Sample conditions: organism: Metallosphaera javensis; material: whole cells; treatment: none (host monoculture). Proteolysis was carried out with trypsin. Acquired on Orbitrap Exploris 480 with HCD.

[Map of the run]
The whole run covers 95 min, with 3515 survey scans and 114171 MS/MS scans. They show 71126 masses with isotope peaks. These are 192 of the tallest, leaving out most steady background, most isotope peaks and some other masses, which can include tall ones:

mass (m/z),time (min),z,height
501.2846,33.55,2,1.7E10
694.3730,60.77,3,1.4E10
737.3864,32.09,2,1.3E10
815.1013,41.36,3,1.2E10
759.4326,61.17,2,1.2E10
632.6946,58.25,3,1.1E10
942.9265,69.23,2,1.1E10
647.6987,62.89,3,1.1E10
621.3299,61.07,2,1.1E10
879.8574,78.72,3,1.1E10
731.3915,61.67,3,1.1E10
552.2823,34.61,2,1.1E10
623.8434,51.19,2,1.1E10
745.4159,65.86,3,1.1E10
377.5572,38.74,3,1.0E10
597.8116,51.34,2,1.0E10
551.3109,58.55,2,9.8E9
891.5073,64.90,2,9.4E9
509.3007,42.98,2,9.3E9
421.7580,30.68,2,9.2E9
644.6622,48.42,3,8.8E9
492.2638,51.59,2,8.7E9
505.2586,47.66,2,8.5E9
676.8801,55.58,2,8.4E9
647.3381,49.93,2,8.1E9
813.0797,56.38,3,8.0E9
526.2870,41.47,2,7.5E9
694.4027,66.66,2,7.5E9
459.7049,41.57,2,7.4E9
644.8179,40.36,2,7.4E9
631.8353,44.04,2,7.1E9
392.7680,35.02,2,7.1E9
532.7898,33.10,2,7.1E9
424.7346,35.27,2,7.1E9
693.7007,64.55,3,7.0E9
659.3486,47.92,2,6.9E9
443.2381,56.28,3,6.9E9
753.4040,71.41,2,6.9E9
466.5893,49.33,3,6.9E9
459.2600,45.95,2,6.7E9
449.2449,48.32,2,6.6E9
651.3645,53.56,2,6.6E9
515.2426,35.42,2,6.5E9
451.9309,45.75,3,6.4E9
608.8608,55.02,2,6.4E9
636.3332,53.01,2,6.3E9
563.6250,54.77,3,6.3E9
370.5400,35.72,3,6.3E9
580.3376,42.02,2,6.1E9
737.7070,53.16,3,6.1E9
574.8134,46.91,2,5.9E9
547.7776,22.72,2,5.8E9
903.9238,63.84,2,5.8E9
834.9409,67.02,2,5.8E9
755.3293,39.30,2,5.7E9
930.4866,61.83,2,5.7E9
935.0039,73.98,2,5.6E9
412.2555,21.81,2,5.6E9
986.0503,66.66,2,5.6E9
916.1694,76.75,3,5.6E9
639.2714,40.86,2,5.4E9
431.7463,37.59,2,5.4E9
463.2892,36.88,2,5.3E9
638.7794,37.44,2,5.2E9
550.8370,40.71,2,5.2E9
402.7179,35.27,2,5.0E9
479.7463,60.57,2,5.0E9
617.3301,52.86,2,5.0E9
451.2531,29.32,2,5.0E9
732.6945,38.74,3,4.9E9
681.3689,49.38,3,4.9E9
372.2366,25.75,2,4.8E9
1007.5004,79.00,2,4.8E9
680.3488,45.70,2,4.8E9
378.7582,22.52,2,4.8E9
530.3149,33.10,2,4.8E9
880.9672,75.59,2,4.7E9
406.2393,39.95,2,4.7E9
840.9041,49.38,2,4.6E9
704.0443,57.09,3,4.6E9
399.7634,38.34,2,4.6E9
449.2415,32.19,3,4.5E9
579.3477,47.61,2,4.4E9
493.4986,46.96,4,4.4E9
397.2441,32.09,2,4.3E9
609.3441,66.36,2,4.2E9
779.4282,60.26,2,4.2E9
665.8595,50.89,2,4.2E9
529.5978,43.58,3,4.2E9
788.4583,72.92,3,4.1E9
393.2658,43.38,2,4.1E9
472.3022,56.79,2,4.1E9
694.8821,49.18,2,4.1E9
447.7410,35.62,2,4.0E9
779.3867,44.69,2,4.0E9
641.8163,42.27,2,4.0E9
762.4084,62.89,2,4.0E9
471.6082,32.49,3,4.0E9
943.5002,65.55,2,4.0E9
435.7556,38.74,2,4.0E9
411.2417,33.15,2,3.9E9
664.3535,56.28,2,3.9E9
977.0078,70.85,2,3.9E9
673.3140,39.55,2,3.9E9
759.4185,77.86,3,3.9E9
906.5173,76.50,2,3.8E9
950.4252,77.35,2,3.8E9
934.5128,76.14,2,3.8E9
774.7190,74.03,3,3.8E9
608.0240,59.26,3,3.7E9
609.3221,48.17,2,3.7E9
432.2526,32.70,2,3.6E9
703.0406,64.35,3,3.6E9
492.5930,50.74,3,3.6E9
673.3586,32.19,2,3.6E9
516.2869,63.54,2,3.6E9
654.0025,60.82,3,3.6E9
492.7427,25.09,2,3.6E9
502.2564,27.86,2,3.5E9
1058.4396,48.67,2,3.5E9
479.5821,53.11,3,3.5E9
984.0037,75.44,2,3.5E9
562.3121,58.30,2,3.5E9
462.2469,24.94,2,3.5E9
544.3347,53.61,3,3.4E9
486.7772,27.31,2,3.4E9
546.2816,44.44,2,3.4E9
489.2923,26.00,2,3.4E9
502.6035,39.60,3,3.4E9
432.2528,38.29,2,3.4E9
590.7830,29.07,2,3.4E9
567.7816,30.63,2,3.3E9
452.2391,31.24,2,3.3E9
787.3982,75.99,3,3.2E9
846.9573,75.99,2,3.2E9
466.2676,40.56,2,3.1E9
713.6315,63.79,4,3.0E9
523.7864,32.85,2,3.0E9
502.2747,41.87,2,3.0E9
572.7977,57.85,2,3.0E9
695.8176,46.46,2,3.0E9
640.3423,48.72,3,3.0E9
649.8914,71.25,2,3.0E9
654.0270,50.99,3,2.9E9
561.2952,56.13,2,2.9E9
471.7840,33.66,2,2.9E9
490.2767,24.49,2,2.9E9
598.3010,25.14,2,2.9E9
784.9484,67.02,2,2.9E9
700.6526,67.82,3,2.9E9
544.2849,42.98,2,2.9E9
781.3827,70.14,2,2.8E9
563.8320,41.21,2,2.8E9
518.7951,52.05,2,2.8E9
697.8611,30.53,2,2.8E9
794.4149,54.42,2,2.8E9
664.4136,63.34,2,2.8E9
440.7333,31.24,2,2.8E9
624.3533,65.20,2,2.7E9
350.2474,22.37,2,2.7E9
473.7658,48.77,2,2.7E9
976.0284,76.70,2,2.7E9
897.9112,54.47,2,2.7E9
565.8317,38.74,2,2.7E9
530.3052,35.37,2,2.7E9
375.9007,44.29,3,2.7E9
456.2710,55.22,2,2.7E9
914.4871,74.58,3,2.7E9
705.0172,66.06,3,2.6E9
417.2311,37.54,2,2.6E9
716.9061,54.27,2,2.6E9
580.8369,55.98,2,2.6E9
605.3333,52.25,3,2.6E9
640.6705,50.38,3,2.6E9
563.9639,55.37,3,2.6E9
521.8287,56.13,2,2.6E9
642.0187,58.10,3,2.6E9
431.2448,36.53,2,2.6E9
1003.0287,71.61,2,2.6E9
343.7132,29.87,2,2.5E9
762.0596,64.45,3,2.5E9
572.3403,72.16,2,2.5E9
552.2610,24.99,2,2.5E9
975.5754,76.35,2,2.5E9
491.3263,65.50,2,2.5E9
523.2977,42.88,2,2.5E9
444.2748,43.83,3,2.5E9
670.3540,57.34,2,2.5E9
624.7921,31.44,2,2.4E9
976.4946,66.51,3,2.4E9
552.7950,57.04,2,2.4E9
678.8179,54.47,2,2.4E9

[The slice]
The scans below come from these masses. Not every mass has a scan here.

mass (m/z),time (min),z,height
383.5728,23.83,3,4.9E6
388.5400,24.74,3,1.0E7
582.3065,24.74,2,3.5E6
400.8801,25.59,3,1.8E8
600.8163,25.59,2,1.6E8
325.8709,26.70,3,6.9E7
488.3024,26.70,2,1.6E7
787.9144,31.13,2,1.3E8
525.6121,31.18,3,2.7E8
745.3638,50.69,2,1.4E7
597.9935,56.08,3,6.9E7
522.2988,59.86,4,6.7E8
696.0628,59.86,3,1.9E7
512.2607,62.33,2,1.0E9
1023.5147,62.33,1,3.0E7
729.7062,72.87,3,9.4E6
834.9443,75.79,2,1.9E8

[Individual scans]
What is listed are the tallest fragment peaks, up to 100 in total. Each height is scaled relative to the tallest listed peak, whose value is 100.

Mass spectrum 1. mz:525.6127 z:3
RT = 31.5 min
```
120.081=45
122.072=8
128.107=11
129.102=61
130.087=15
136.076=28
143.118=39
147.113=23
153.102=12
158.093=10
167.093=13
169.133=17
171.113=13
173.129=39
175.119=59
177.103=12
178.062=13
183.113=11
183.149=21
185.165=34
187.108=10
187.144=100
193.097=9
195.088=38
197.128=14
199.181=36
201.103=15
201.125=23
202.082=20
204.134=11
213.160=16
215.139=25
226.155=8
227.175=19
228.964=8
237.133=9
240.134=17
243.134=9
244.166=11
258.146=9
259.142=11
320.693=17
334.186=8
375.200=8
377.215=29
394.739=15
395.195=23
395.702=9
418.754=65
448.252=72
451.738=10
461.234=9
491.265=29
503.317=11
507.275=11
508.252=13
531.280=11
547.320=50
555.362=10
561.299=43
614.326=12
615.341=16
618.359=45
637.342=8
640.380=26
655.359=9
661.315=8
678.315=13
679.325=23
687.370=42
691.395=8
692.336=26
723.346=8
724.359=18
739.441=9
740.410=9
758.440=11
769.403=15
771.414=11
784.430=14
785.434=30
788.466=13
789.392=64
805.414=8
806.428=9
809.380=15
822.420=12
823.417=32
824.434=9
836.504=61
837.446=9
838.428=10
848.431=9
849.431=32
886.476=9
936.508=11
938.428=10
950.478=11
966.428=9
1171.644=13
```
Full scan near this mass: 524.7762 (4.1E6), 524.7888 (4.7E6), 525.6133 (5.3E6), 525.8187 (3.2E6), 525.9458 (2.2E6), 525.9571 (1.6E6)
Putative IDs:
#1 GFVHTLNSTAVATTR [0.99]
Fragment assignments:
120.08: immonium F
158.09: y1-NH3
175.12: y1
177.10: a2
259.14: y2-NH3
377.22: y3
448.25: y4
451.74: y9-H2O^2
547.32: y5
618.36: y6
637.34: b6-H2O
655.36: b6
769.40: b7
838.43: b8-H2O

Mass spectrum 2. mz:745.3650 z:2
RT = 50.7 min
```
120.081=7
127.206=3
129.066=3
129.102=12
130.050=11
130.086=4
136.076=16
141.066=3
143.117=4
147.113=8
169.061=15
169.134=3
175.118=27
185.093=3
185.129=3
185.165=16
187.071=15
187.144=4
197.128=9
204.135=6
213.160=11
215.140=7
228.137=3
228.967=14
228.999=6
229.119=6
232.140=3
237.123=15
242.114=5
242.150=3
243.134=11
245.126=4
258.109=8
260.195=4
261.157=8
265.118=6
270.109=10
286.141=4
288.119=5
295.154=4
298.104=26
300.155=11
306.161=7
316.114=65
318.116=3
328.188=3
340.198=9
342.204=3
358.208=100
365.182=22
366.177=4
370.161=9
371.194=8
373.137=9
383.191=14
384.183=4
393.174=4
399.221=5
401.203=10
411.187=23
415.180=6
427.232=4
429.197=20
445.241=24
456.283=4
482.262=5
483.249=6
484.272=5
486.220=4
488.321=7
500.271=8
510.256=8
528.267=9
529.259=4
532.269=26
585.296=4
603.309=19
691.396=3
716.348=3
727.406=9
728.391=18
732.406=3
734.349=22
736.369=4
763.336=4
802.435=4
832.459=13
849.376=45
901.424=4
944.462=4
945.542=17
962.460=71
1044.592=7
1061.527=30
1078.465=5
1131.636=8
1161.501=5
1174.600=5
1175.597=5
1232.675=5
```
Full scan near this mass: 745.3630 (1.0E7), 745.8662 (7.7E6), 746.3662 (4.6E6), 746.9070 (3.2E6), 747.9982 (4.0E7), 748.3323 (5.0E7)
Putative IDs:
#1 EGELVLDMASSPGGK [0.99]
Fragment assignments:
129.10: y1-H2O
130.09: y1-NH3
147.11: y1
169.06: b2-H2O
185.09: SP internal
185.17: LV-CO internal
187.07: b2
204.14: y2
213.16: LV internal
215.14: EL-CO internal
229.12: LD internal
242.11: SPG internal
243.13: EL internal
261.16: y3
288.12: a3
298.10: b3-H2O
300.16: GEL internal
316.11: b3
328.19: VLD internal
340.20: y4-H2O
342.20: ELV internal
358.21: y4
399.22: GELV internal
401.20: a4
411.19: b4-H2O
427.23: y5-H2O
429.20: b4
445.24: y5
500.27: a5
510.26: b5-H2O
528.27: b5
532.27: y6
585.30: y7-H2O
603.31: y7
734.35: y8
849.38: y9
962.46: y10
1061.53: y11

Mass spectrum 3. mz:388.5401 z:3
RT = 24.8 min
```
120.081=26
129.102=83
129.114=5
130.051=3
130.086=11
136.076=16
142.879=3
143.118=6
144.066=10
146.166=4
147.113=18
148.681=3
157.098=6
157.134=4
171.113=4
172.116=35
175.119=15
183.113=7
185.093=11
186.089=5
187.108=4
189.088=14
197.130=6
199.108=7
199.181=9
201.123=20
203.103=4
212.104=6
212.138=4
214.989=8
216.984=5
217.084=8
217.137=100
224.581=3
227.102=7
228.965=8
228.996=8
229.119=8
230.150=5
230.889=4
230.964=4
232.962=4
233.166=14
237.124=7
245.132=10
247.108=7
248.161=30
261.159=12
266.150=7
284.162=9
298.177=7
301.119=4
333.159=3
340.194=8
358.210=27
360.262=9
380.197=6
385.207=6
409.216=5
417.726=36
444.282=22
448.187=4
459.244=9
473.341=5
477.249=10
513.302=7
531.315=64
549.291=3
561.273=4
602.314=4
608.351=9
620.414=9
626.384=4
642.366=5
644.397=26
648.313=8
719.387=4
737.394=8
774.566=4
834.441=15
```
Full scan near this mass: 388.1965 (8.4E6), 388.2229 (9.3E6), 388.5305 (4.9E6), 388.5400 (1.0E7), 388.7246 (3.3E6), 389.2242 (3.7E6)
Putative IDs:
#1 LDTPELHPNK [0.99]
Fragment assignments:
129.10: y1-H2O
130.09: y1-NH3
147.11: y1
201.12: a2
229.12: b2
261.16: y2
358.21: y3
409.22: b4-H2O
417.73: y7^2
459.24: y8-H2O^2
608.35: y5
719.39: y6-H2O
737.39: y6
834.44: y7

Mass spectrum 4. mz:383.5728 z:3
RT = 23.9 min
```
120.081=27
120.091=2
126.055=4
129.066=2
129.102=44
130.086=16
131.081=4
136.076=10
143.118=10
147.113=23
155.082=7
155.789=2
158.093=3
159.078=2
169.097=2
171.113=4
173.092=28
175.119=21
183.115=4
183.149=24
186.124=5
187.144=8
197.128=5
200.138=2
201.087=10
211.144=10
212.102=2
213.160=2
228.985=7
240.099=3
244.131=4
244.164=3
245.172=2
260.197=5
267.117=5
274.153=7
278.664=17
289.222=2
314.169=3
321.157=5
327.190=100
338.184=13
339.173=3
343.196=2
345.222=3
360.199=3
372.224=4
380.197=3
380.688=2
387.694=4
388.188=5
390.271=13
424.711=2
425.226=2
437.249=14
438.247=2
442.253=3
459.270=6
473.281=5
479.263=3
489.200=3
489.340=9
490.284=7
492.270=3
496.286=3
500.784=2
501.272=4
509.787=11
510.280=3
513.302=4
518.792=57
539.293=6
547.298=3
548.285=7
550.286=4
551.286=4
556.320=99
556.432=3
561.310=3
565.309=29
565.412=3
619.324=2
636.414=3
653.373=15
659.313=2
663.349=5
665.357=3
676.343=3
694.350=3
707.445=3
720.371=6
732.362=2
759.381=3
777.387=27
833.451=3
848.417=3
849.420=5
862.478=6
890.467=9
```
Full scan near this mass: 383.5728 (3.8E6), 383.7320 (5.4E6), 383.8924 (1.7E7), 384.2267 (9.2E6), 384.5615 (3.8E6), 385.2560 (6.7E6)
Putative IDs:
#1 KDVVAFVTK[+14.0157]K [0.40]
#2 other [0.60]
Fragment assignments:
120.08: immonium F
129.10: y1-H2O
130.09: y1-NH3
147.11: y1
244.13: b2
245.17: y4^2
289.22: y2
343.20: b3
345.22: y6-H2O^2
390.27: y3
489.34: y4
513.30: b5
636.41: y5
707.45: y6

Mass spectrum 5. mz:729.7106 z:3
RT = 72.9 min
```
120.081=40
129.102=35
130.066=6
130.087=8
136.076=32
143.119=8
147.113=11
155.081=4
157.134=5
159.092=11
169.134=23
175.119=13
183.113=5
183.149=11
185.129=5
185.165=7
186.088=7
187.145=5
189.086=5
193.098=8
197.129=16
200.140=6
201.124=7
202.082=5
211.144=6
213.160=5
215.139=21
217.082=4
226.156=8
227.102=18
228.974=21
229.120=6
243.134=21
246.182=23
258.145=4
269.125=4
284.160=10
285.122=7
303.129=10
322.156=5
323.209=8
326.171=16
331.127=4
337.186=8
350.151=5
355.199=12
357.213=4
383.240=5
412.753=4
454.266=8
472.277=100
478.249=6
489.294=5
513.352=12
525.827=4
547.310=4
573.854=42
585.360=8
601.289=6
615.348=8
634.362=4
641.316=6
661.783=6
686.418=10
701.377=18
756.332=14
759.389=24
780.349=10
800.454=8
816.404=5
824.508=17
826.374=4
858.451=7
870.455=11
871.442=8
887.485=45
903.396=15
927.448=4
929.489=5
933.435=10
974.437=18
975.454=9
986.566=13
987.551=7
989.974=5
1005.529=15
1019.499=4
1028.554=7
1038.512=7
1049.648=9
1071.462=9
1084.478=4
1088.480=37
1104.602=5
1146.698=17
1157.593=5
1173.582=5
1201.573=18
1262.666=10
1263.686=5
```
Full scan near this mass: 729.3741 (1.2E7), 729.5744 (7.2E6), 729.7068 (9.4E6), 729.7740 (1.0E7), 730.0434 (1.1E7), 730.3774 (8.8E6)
Putative IDs:
#1 KYWYDFANLVSNTIPEVK [0.99]
Fragment assignments:
120.08: immonium F
129.10: y1-H2O
130.09: y1-NH3
136.08: immonium Y
147.11: y1
159.09: immonium W
246.18: y2
285.12: SNT-H2O internal
303.13: SNT internal
326.17: PEV internal
357.21: y3-H2O
454.27: y4-H2O
472.28: y4
478.25: b3
585.36: y5
601.29: b9^2
641.32: b4
686.42: y6
756.33: b5
800.45: y7
870.46: y8-NH3
887.49: y8
903.40: b6
974.44: b7
986.57: y9
1071.46: b8-NH3
1088.48: b8
1173.58: a9
1201.57: b9

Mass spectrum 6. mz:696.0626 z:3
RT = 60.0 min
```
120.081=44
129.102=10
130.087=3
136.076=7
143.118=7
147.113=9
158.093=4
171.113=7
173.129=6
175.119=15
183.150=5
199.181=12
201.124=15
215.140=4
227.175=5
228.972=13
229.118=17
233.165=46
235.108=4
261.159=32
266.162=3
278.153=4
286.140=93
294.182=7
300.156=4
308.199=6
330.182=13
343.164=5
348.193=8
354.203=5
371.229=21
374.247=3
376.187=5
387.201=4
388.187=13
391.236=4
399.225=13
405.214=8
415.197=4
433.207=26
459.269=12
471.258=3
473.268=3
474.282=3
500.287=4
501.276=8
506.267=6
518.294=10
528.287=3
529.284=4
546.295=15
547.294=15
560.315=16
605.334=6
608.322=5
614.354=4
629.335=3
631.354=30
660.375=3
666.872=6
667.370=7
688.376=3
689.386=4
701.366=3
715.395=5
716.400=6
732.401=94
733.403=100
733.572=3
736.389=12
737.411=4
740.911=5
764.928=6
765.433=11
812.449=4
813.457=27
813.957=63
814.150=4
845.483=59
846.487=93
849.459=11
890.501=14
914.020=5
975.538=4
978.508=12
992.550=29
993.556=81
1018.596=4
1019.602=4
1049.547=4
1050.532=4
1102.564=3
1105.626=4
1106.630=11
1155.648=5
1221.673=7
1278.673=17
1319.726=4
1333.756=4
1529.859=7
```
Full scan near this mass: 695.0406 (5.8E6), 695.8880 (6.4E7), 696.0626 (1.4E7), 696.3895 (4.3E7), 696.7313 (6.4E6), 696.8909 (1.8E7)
Putative IDs:
#1 IFSLPPIYHKPSELGLFK [0.99]
Fragment assignments:
120.08: immonium F
129.10: y1-H2O
130.09: y1-NH3
136.08: immonium Y
147.11: y1
233.17: a2
261.16: b2
294.18: y2
330.18: b3-H2O
348.19: b3
689.39: y6-NH3
716.40: y12^2
764.93: y13^2
765.43: y13^2 isotope
813.46: y14^2
890.50: y8
1018.60: y9
1019.60: y9 isotope
1155.65: y10
Likely co-fragmented peptide: IGDLFITATGNIR (2+), giving b2 171.11, y1 175.12, b3 286.14, b4 399.23, y4 459.27, b5 546.30, y5 560.32, y6 631.35, y7 732.40, y8 845.48, y9 992.55

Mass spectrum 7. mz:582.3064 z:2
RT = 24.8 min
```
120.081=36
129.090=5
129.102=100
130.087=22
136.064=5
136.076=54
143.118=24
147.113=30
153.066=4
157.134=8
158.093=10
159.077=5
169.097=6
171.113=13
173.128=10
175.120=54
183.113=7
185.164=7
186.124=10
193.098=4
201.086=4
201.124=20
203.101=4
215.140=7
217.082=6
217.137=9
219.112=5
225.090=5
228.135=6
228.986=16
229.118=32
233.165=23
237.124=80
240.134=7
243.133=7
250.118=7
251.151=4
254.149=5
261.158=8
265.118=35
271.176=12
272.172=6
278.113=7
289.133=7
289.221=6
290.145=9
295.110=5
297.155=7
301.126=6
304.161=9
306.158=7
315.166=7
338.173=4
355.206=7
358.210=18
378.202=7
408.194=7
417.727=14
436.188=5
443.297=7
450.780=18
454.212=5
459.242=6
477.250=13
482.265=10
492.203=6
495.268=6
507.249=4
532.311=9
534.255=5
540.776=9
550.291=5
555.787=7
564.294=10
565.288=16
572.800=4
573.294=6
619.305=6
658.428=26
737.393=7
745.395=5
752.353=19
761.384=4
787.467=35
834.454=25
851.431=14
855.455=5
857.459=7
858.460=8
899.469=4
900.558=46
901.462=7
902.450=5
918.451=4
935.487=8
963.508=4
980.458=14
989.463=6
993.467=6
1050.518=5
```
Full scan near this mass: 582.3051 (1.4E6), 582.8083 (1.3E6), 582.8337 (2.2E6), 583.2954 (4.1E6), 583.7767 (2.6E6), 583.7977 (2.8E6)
The same neutral mass as scan 3, in a different charge state and at about the same time. The peaks in common include that scan's b2, y1, y2, y3, y6, y7 and y7^2.
Putative IDs:
#1 LDTPELHPNK [0.99]
Fragment assignments:
129.10: y1-H2O
130.09: y1-NH3
147.11: y1
201.12: a2
229.12: b2
261.16: y2
358.21: y3
417.73: y7^2
459.24: y8-H2O^2
495.27: y4
573.29: precursor-H2O^2
737.39: y6
834.45: y7
918.45: y8-NH3
935.49: y8
1050.52: y9

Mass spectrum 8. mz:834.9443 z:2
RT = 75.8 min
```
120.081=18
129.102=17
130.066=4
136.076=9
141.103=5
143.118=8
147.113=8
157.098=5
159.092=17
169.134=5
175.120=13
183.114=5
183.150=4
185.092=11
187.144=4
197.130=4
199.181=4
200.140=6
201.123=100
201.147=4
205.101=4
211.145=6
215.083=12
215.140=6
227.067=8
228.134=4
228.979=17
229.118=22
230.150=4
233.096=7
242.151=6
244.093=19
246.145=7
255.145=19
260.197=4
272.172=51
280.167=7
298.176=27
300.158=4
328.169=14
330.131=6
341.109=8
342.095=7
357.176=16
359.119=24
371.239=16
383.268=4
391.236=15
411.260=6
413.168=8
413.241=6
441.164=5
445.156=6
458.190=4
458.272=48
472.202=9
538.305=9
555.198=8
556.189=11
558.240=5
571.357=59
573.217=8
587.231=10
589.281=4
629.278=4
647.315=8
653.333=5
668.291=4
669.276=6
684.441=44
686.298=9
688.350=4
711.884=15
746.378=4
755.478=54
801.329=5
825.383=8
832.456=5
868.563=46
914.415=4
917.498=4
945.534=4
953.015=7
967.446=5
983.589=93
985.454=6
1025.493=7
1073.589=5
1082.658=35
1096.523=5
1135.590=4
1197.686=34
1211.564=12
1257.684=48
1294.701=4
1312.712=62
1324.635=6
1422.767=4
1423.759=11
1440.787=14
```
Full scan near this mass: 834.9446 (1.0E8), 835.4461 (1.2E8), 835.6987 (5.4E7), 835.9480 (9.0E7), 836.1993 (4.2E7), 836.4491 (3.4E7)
Putative IDs:
#1 DIQDDVDLAIISVPR [0.99]
Fragment assignments:
169.13: VP-CO internal
175.12: y1
197.13: VP internal
201.12: a2
229.12: b2
242.15: IQ internal
244.09: QD internal
255.15: y2-NH3
272.17: y2
300.16: DLA internal
330.13: DDV internal
357.18: b3
359.12: QDD internal
371.24: y3
413.24: DLAI internal
445.16: DDVD internal
458.19: QDDV internal
458.27: y4
472.20: b4
571.36: y5
587.23: b5
668.29: b6-H2O
669.28: b6-NH3
684.44: y6
686.30: b6
711.88: y13-H2O^2
755.48: y7
801.33: b7
868.56: y8
914.42: b8
967.45: b9-H2O
983.59: y9
985.45: b9
1082.66: y10
1197.69: y11
1294.70: y12-H2O
1312.71: y12
1422.77: y13-H2O
Likely co-fragmented peptide: MTLLDASIGDDFPFK (2+), giving y1 147.11, b2 233.10, y3 391.24, y4 538.31, y5 653.33, y7 825.38, y9 1025.49, y11 1211.56, y12 1324.64

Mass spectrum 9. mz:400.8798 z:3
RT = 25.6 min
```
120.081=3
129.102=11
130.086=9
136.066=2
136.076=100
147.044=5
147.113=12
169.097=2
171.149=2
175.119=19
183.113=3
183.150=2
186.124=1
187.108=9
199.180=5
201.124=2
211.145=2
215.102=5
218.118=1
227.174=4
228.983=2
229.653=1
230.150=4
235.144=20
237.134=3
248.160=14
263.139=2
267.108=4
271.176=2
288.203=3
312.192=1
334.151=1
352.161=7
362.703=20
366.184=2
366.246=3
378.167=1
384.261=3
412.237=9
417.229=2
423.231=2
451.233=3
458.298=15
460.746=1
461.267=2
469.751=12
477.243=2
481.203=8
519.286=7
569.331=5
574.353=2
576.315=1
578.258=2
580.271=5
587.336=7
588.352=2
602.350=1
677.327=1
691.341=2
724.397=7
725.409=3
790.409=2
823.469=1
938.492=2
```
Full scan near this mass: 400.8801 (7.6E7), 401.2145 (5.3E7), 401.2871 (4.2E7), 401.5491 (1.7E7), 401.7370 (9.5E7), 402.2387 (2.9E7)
Putative IDs: no peptide assigned

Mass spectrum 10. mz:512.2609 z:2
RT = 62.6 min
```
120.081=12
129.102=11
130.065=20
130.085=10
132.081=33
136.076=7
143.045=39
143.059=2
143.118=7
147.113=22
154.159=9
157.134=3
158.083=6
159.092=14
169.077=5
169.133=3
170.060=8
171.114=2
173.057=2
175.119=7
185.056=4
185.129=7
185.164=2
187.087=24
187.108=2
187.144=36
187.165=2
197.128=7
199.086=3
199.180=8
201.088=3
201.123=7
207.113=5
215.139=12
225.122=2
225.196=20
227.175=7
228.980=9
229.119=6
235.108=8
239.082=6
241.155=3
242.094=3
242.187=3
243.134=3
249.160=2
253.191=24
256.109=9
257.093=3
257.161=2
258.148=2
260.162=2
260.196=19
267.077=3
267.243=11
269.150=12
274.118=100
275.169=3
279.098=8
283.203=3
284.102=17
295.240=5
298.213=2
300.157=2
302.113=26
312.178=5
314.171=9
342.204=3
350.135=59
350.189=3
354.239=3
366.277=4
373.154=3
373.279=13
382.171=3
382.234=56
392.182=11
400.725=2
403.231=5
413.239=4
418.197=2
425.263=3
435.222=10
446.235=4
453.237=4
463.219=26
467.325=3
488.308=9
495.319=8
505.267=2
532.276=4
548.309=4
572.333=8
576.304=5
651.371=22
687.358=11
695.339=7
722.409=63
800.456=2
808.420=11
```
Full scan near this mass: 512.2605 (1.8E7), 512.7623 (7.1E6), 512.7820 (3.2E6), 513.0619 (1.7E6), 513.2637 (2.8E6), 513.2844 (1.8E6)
Putative IDs:
#1 DWAYDLIK [0.99]
Fragment assignments:
129.10: y1-H2O
130.09: y1-NH3
136.08: immonium Y
147.11: y1
159.09: immonium W
242.19: y2-H2O
260.20: y2
274.12: a2
284.10: b2-H2O
302.11: b2
342.20: DLI internal
350.14: AYD internal
373.15: b3
373.28: y3
392.18: YDL internal
446.24: y7-NH3^2
463.22: AYDL internal
488.31: y4
505.27: YDLI internal
651.37: y5
722.41: y6

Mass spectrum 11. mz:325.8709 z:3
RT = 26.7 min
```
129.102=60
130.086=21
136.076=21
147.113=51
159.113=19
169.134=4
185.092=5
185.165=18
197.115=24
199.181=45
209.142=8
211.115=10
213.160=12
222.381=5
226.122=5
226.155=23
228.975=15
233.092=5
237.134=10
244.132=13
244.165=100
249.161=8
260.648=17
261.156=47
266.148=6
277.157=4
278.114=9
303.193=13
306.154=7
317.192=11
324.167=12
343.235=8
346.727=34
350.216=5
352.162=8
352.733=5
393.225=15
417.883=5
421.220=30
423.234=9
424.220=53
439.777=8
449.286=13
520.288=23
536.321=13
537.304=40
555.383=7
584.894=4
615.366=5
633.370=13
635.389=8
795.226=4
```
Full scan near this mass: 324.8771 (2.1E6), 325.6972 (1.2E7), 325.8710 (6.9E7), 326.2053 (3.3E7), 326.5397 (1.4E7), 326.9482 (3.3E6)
Putative IDs:
#1 PSVHVLVPK [0.99]
Fragment assignments:
129.10: y1-H2O
130.09: y1-NH3
147.11: y1
185.09: b2
211.12: b4^2
226.16: y2-H2O
244.17: y2
260.65: b5^2
266.15: b3-H2O
306.15: SVH-H2O internal
317.19: b6^2
324.17: SVH internal
343.24: y3
346.73: y6^2
350.22: HVL internal
393.23: a4
421.22: b4
423.23: SVHV internal
439.78: y8^2
449.29: VHVL internal
520.29: b5
555.38: y5
615.37: b6-H2O
633.37: b6

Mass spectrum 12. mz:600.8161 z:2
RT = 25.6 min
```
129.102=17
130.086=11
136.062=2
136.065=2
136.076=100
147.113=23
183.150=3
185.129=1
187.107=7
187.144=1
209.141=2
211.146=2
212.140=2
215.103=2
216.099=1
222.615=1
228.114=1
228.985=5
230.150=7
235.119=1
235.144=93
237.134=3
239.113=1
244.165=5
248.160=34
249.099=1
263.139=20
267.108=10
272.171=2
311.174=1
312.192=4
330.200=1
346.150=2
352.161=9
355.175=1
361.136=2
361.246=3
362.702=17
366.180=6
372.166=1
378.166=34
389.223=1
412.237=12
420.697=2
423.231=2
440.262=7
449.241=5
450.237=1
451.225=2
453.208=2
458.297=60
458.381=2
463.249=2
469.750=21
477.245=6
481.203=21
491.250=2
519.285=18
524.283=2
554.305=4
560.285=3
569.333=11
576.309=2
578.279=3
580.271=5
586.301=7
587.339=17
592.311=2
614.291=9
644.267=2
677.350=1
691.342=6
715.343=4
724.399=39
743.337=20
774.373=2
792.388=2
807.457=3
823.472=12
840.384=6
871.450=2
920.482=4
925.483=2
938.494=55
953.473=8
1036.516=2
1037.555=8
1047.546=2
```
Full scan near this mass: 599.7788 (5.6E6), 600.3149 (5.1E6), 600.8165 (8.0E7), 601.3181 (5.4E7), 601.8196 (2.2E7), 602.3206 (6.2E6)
Putative IDs: unknown

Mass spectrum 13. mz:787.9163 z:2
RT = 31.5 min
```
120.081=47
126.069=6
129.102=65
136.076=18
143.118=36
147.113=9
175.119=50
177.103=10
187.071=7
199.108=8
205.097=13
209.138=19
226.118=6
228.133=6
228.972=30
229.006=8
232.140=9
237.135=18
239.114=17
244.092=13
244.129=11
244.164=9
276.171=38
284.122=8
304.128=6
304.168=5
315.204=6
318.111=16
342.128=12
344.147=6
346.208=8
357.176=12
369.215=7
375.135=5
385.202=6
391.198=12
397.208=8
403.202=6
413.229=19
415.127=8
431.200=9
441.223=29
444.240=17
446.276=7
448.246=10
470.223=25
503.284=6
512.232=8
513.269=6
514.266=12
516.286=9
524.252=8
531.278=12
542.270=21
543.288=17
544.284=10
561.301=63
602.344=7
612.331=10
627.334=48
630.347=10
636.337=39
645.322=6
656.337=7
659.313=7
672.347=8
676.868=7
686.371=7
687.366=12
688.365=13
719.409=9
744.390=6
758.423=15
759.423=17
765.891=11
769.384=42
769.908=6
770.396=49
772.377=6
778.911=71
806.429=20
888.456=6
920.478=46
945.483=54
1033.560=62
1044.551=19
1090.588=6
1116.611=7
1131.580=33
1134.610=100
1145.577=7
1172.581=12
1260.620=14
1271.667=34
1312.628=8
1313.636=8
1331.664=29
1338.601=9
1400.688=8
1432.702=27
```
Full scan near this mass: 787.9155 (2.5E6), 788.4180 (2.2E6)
Putative IDs:
#1 GFVHTLNSTAVATTR [0.99]
Fragment assignments:
120.08: immonium F
175.12: y1
177.10: a2
205.10: b2
276.17: y2
304.17: b3
385.20: b7^2
413.23: a4
441.22: b4
448.25: y4
542.27: b5
627.33: y12-H2O^2
636.34: y12^2
676.87: y13-H2O^2
719.41: y7
778.91: precursor-H2O^2
806.43: y8
920.48: y9
1033.56: y10
1116.61: y11-H2O
1134.61: y11
1271.67: y12

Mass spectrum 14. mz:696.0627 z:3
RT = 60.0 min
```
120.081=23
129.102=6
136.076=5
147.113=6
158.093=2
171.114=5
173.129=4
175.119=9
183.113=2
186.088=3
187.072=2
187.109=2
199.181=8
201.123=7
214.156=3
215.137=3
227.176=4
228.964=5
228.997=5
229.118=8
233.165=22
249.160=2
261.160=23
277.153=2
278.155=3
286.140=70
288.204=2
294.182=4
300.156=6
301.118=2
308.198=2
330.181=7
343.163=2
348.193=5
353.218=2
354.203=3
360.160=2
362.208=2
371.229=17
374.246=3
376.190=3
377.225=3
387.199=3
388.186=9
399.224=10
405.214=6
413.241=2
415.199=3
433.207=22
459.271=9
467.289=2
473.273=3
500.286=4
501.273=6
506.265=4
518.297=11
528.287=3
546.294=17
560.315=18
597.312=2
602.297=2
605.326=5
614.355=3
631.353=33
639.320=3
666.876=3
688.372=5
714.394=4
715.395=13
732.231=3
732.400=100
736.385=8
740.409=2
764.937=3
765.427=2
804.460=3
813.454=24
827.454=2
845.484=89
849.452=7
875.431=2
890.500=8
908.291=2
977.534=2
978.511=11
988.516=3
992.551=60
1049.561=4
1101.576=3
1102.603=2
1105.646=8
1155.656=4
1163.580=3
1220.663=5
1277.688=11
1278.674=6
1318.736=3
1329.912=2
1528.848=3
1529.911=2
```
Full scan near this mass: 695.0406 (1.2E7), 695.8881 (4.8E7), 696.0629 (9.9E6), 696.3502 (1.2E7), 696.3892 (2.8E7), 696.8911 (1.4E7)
Same precursor as scan 6 and at about the same time. The peaks in common include scan 6's b2, b3, y1, y2, y8, y10, y13^2 and y14^2.
Putative IDs:
#1 IFSLPPIYHKPSELGLFK [0.99]
Fragment assignments:
120.08: immonium F
129.10: y1-H2O
136.08: immonium Y
147.11: y1
233.17: a2
261.16: b2
277.15: y2-NH3
294.18: y2
330.18: b3-H2O
348.19: b3
764.94: y13^2
804.46: y14-H2O^2
813.45: y14^2
890.50: y8
1155.66: y10
1528.85: y13
Likely co-fragmented peptide: IGDLFITATGNIR (2+), giving b2 171.11, y1 175.12, b3 286.14, y2 288.20, b4 399.22, y4 459.27, b5 546.29, y5 560.32, y6 631.35, y7 732.40, y8 845.48, y9 992.55, y10 1105.65, y11 1220.66, y12 1277.69

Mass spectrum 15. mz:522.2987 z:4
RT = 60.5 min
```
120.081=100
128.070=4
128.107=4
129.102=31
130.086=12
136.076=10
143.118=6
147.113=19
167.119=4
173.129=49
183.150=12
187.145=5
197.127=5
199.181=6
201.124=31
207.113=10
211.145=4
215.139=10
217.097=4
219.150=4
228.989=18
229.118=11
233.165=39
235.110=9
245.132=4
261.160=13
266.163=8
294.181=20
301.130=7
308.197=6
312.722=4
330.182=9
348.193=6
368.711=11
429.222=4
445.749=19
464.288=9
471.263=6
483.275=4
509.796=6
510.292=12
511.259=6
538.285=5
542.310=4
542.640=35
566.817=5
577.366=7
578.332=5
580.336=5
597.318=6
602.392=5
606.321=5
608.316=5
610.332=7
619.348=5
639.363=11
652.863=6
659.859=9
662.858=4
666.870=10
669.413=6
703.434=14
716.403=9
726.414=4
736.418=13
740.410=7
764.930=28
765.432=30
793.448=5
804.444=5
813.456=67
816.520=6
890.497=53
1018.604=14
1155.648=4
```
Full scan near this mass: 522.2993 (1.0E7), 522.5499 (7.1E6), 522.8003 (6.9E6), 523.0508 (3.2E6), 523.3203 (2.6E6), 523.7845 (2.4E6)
The same neutral mass as scan 6, in a different charge state and at about the same time. Recurring here: that scan's y1, y2, y8, y9, y10, y12^2, y13^2 and y14^2.
Putative IDs:
#1 IFSLPPIYHKPSELGLFK [0.99]
Fragment assignments:
120.08: immonium F
129.10: y1-H2O
130.09: y1-NH3
136.08: immonium Y
147.11: y1
173.13: SL-CO internal
183.15: LP-CO internal
201.12: SL internal
207.11: FS-CO internal
211.15: LP internal
217.10: FS-H2O internal
233.17: a2
235.11: FS internal
261.16: b2
266.16: HK internal
294.18: y2
301.13: YH internal
308.20: LPP internal
330.18: b3-H2O
348.19: b3
429.22: YHK internal
445.75: y8^2
464.29: y4
471.26: PPIY internal
509.80: y9^2
510.29: y13^3
542.31: IYHK internal
542.64: y14^3
577.37: y5
578.33: y10^2
580.34: y15^3
608.32: PPIYH internal
639.36: PIYHK internal
659.86: y11^2
716.40: y12^2
736.42: PPIYHK internal
764.93: y13^2
765.43: y13^2 isotope
793.45: y7
804.44: y14-H2O^2
813.46: y14^2
890.50: y8
1018.60: y9
1155.65: y10

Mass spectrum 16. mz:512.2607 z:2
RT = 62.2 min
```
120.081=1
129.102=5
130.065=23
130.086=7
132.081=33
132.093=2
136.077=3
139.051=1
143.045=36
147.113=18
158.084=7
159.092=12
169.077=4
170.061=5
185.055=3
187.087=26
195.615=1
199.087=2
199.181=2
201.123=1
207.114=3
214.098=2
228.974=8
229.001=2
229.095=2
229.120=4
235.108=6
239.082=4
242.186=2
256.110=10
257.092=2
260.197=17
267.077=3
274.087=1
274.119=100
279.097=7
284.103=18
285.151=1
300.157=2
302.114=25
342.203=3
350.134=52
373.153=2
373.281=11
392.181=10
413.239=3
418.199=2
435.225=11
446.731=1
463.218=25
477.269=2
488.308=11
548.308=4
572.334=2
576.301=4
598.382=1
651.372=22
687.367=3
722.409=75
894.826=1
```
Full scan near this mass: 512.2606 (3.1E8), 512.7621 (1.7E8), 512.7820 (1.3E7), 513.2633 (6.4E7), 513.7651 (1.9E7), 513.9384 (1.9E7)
The same precursor as scan 10 and at about the same time. Shared peaks include scan 10's b2, b3, y1, y2, y3, y4, y5 and y6.
Putative IDs:
#1 DWAYDLIK [0.99]
Fragment assignments:
129.10: y1-H2O
130.09: y1-NH3
136.08: immonium Y
147.11: y1
159.09: immonium W
201.12: DL-CO internal
207.11: AY-CO internal
229.12: DL internal
235.11: AY internal
242.19: y2-H2O
260.20: y2
274.12: a2
279.10: YD internal
284.10: b2-H2O
302.11: b2
342.20: DLI internal
350.13: AYD internal
373.15: b3
373.28: y3
392.18: YDL internal
463.22: AYDL internal
488.31: y4
651.37: y5
722.41: y6

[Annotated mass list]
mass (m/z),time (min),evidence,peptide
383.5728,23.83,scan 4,KDVVAFVTK[+14.0157]K (only a guess)
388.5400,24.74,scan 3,LDTPELHPNK
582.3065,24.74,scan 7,LDTPELHPNK
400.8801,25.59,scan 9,not assigned
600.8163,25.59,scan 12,not assigned
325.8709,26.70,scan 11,PSVHVLVPK
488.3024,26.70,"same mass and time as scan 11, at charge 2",PSVHVLVPK
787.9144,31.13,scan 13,GFVHTLNSTAVATTR
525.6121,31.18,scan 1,GFVHTLNSTAVATTR
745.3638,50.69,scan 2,EGELVLDMASSPGGK
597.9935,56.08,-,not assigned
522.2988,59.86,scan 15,IFSLPPIYHKPSELGLFK
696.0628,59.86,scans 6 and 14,IFSLPPIYHKPSELGLFK
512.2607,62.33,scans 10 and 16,DWAYDLIK
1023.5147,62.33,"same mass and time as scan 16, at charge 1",DWAYDLIK
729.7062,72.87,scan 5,KYWYDFANLVSNTIPEVK
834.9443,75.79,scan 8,DIQDDVDLAIISVPR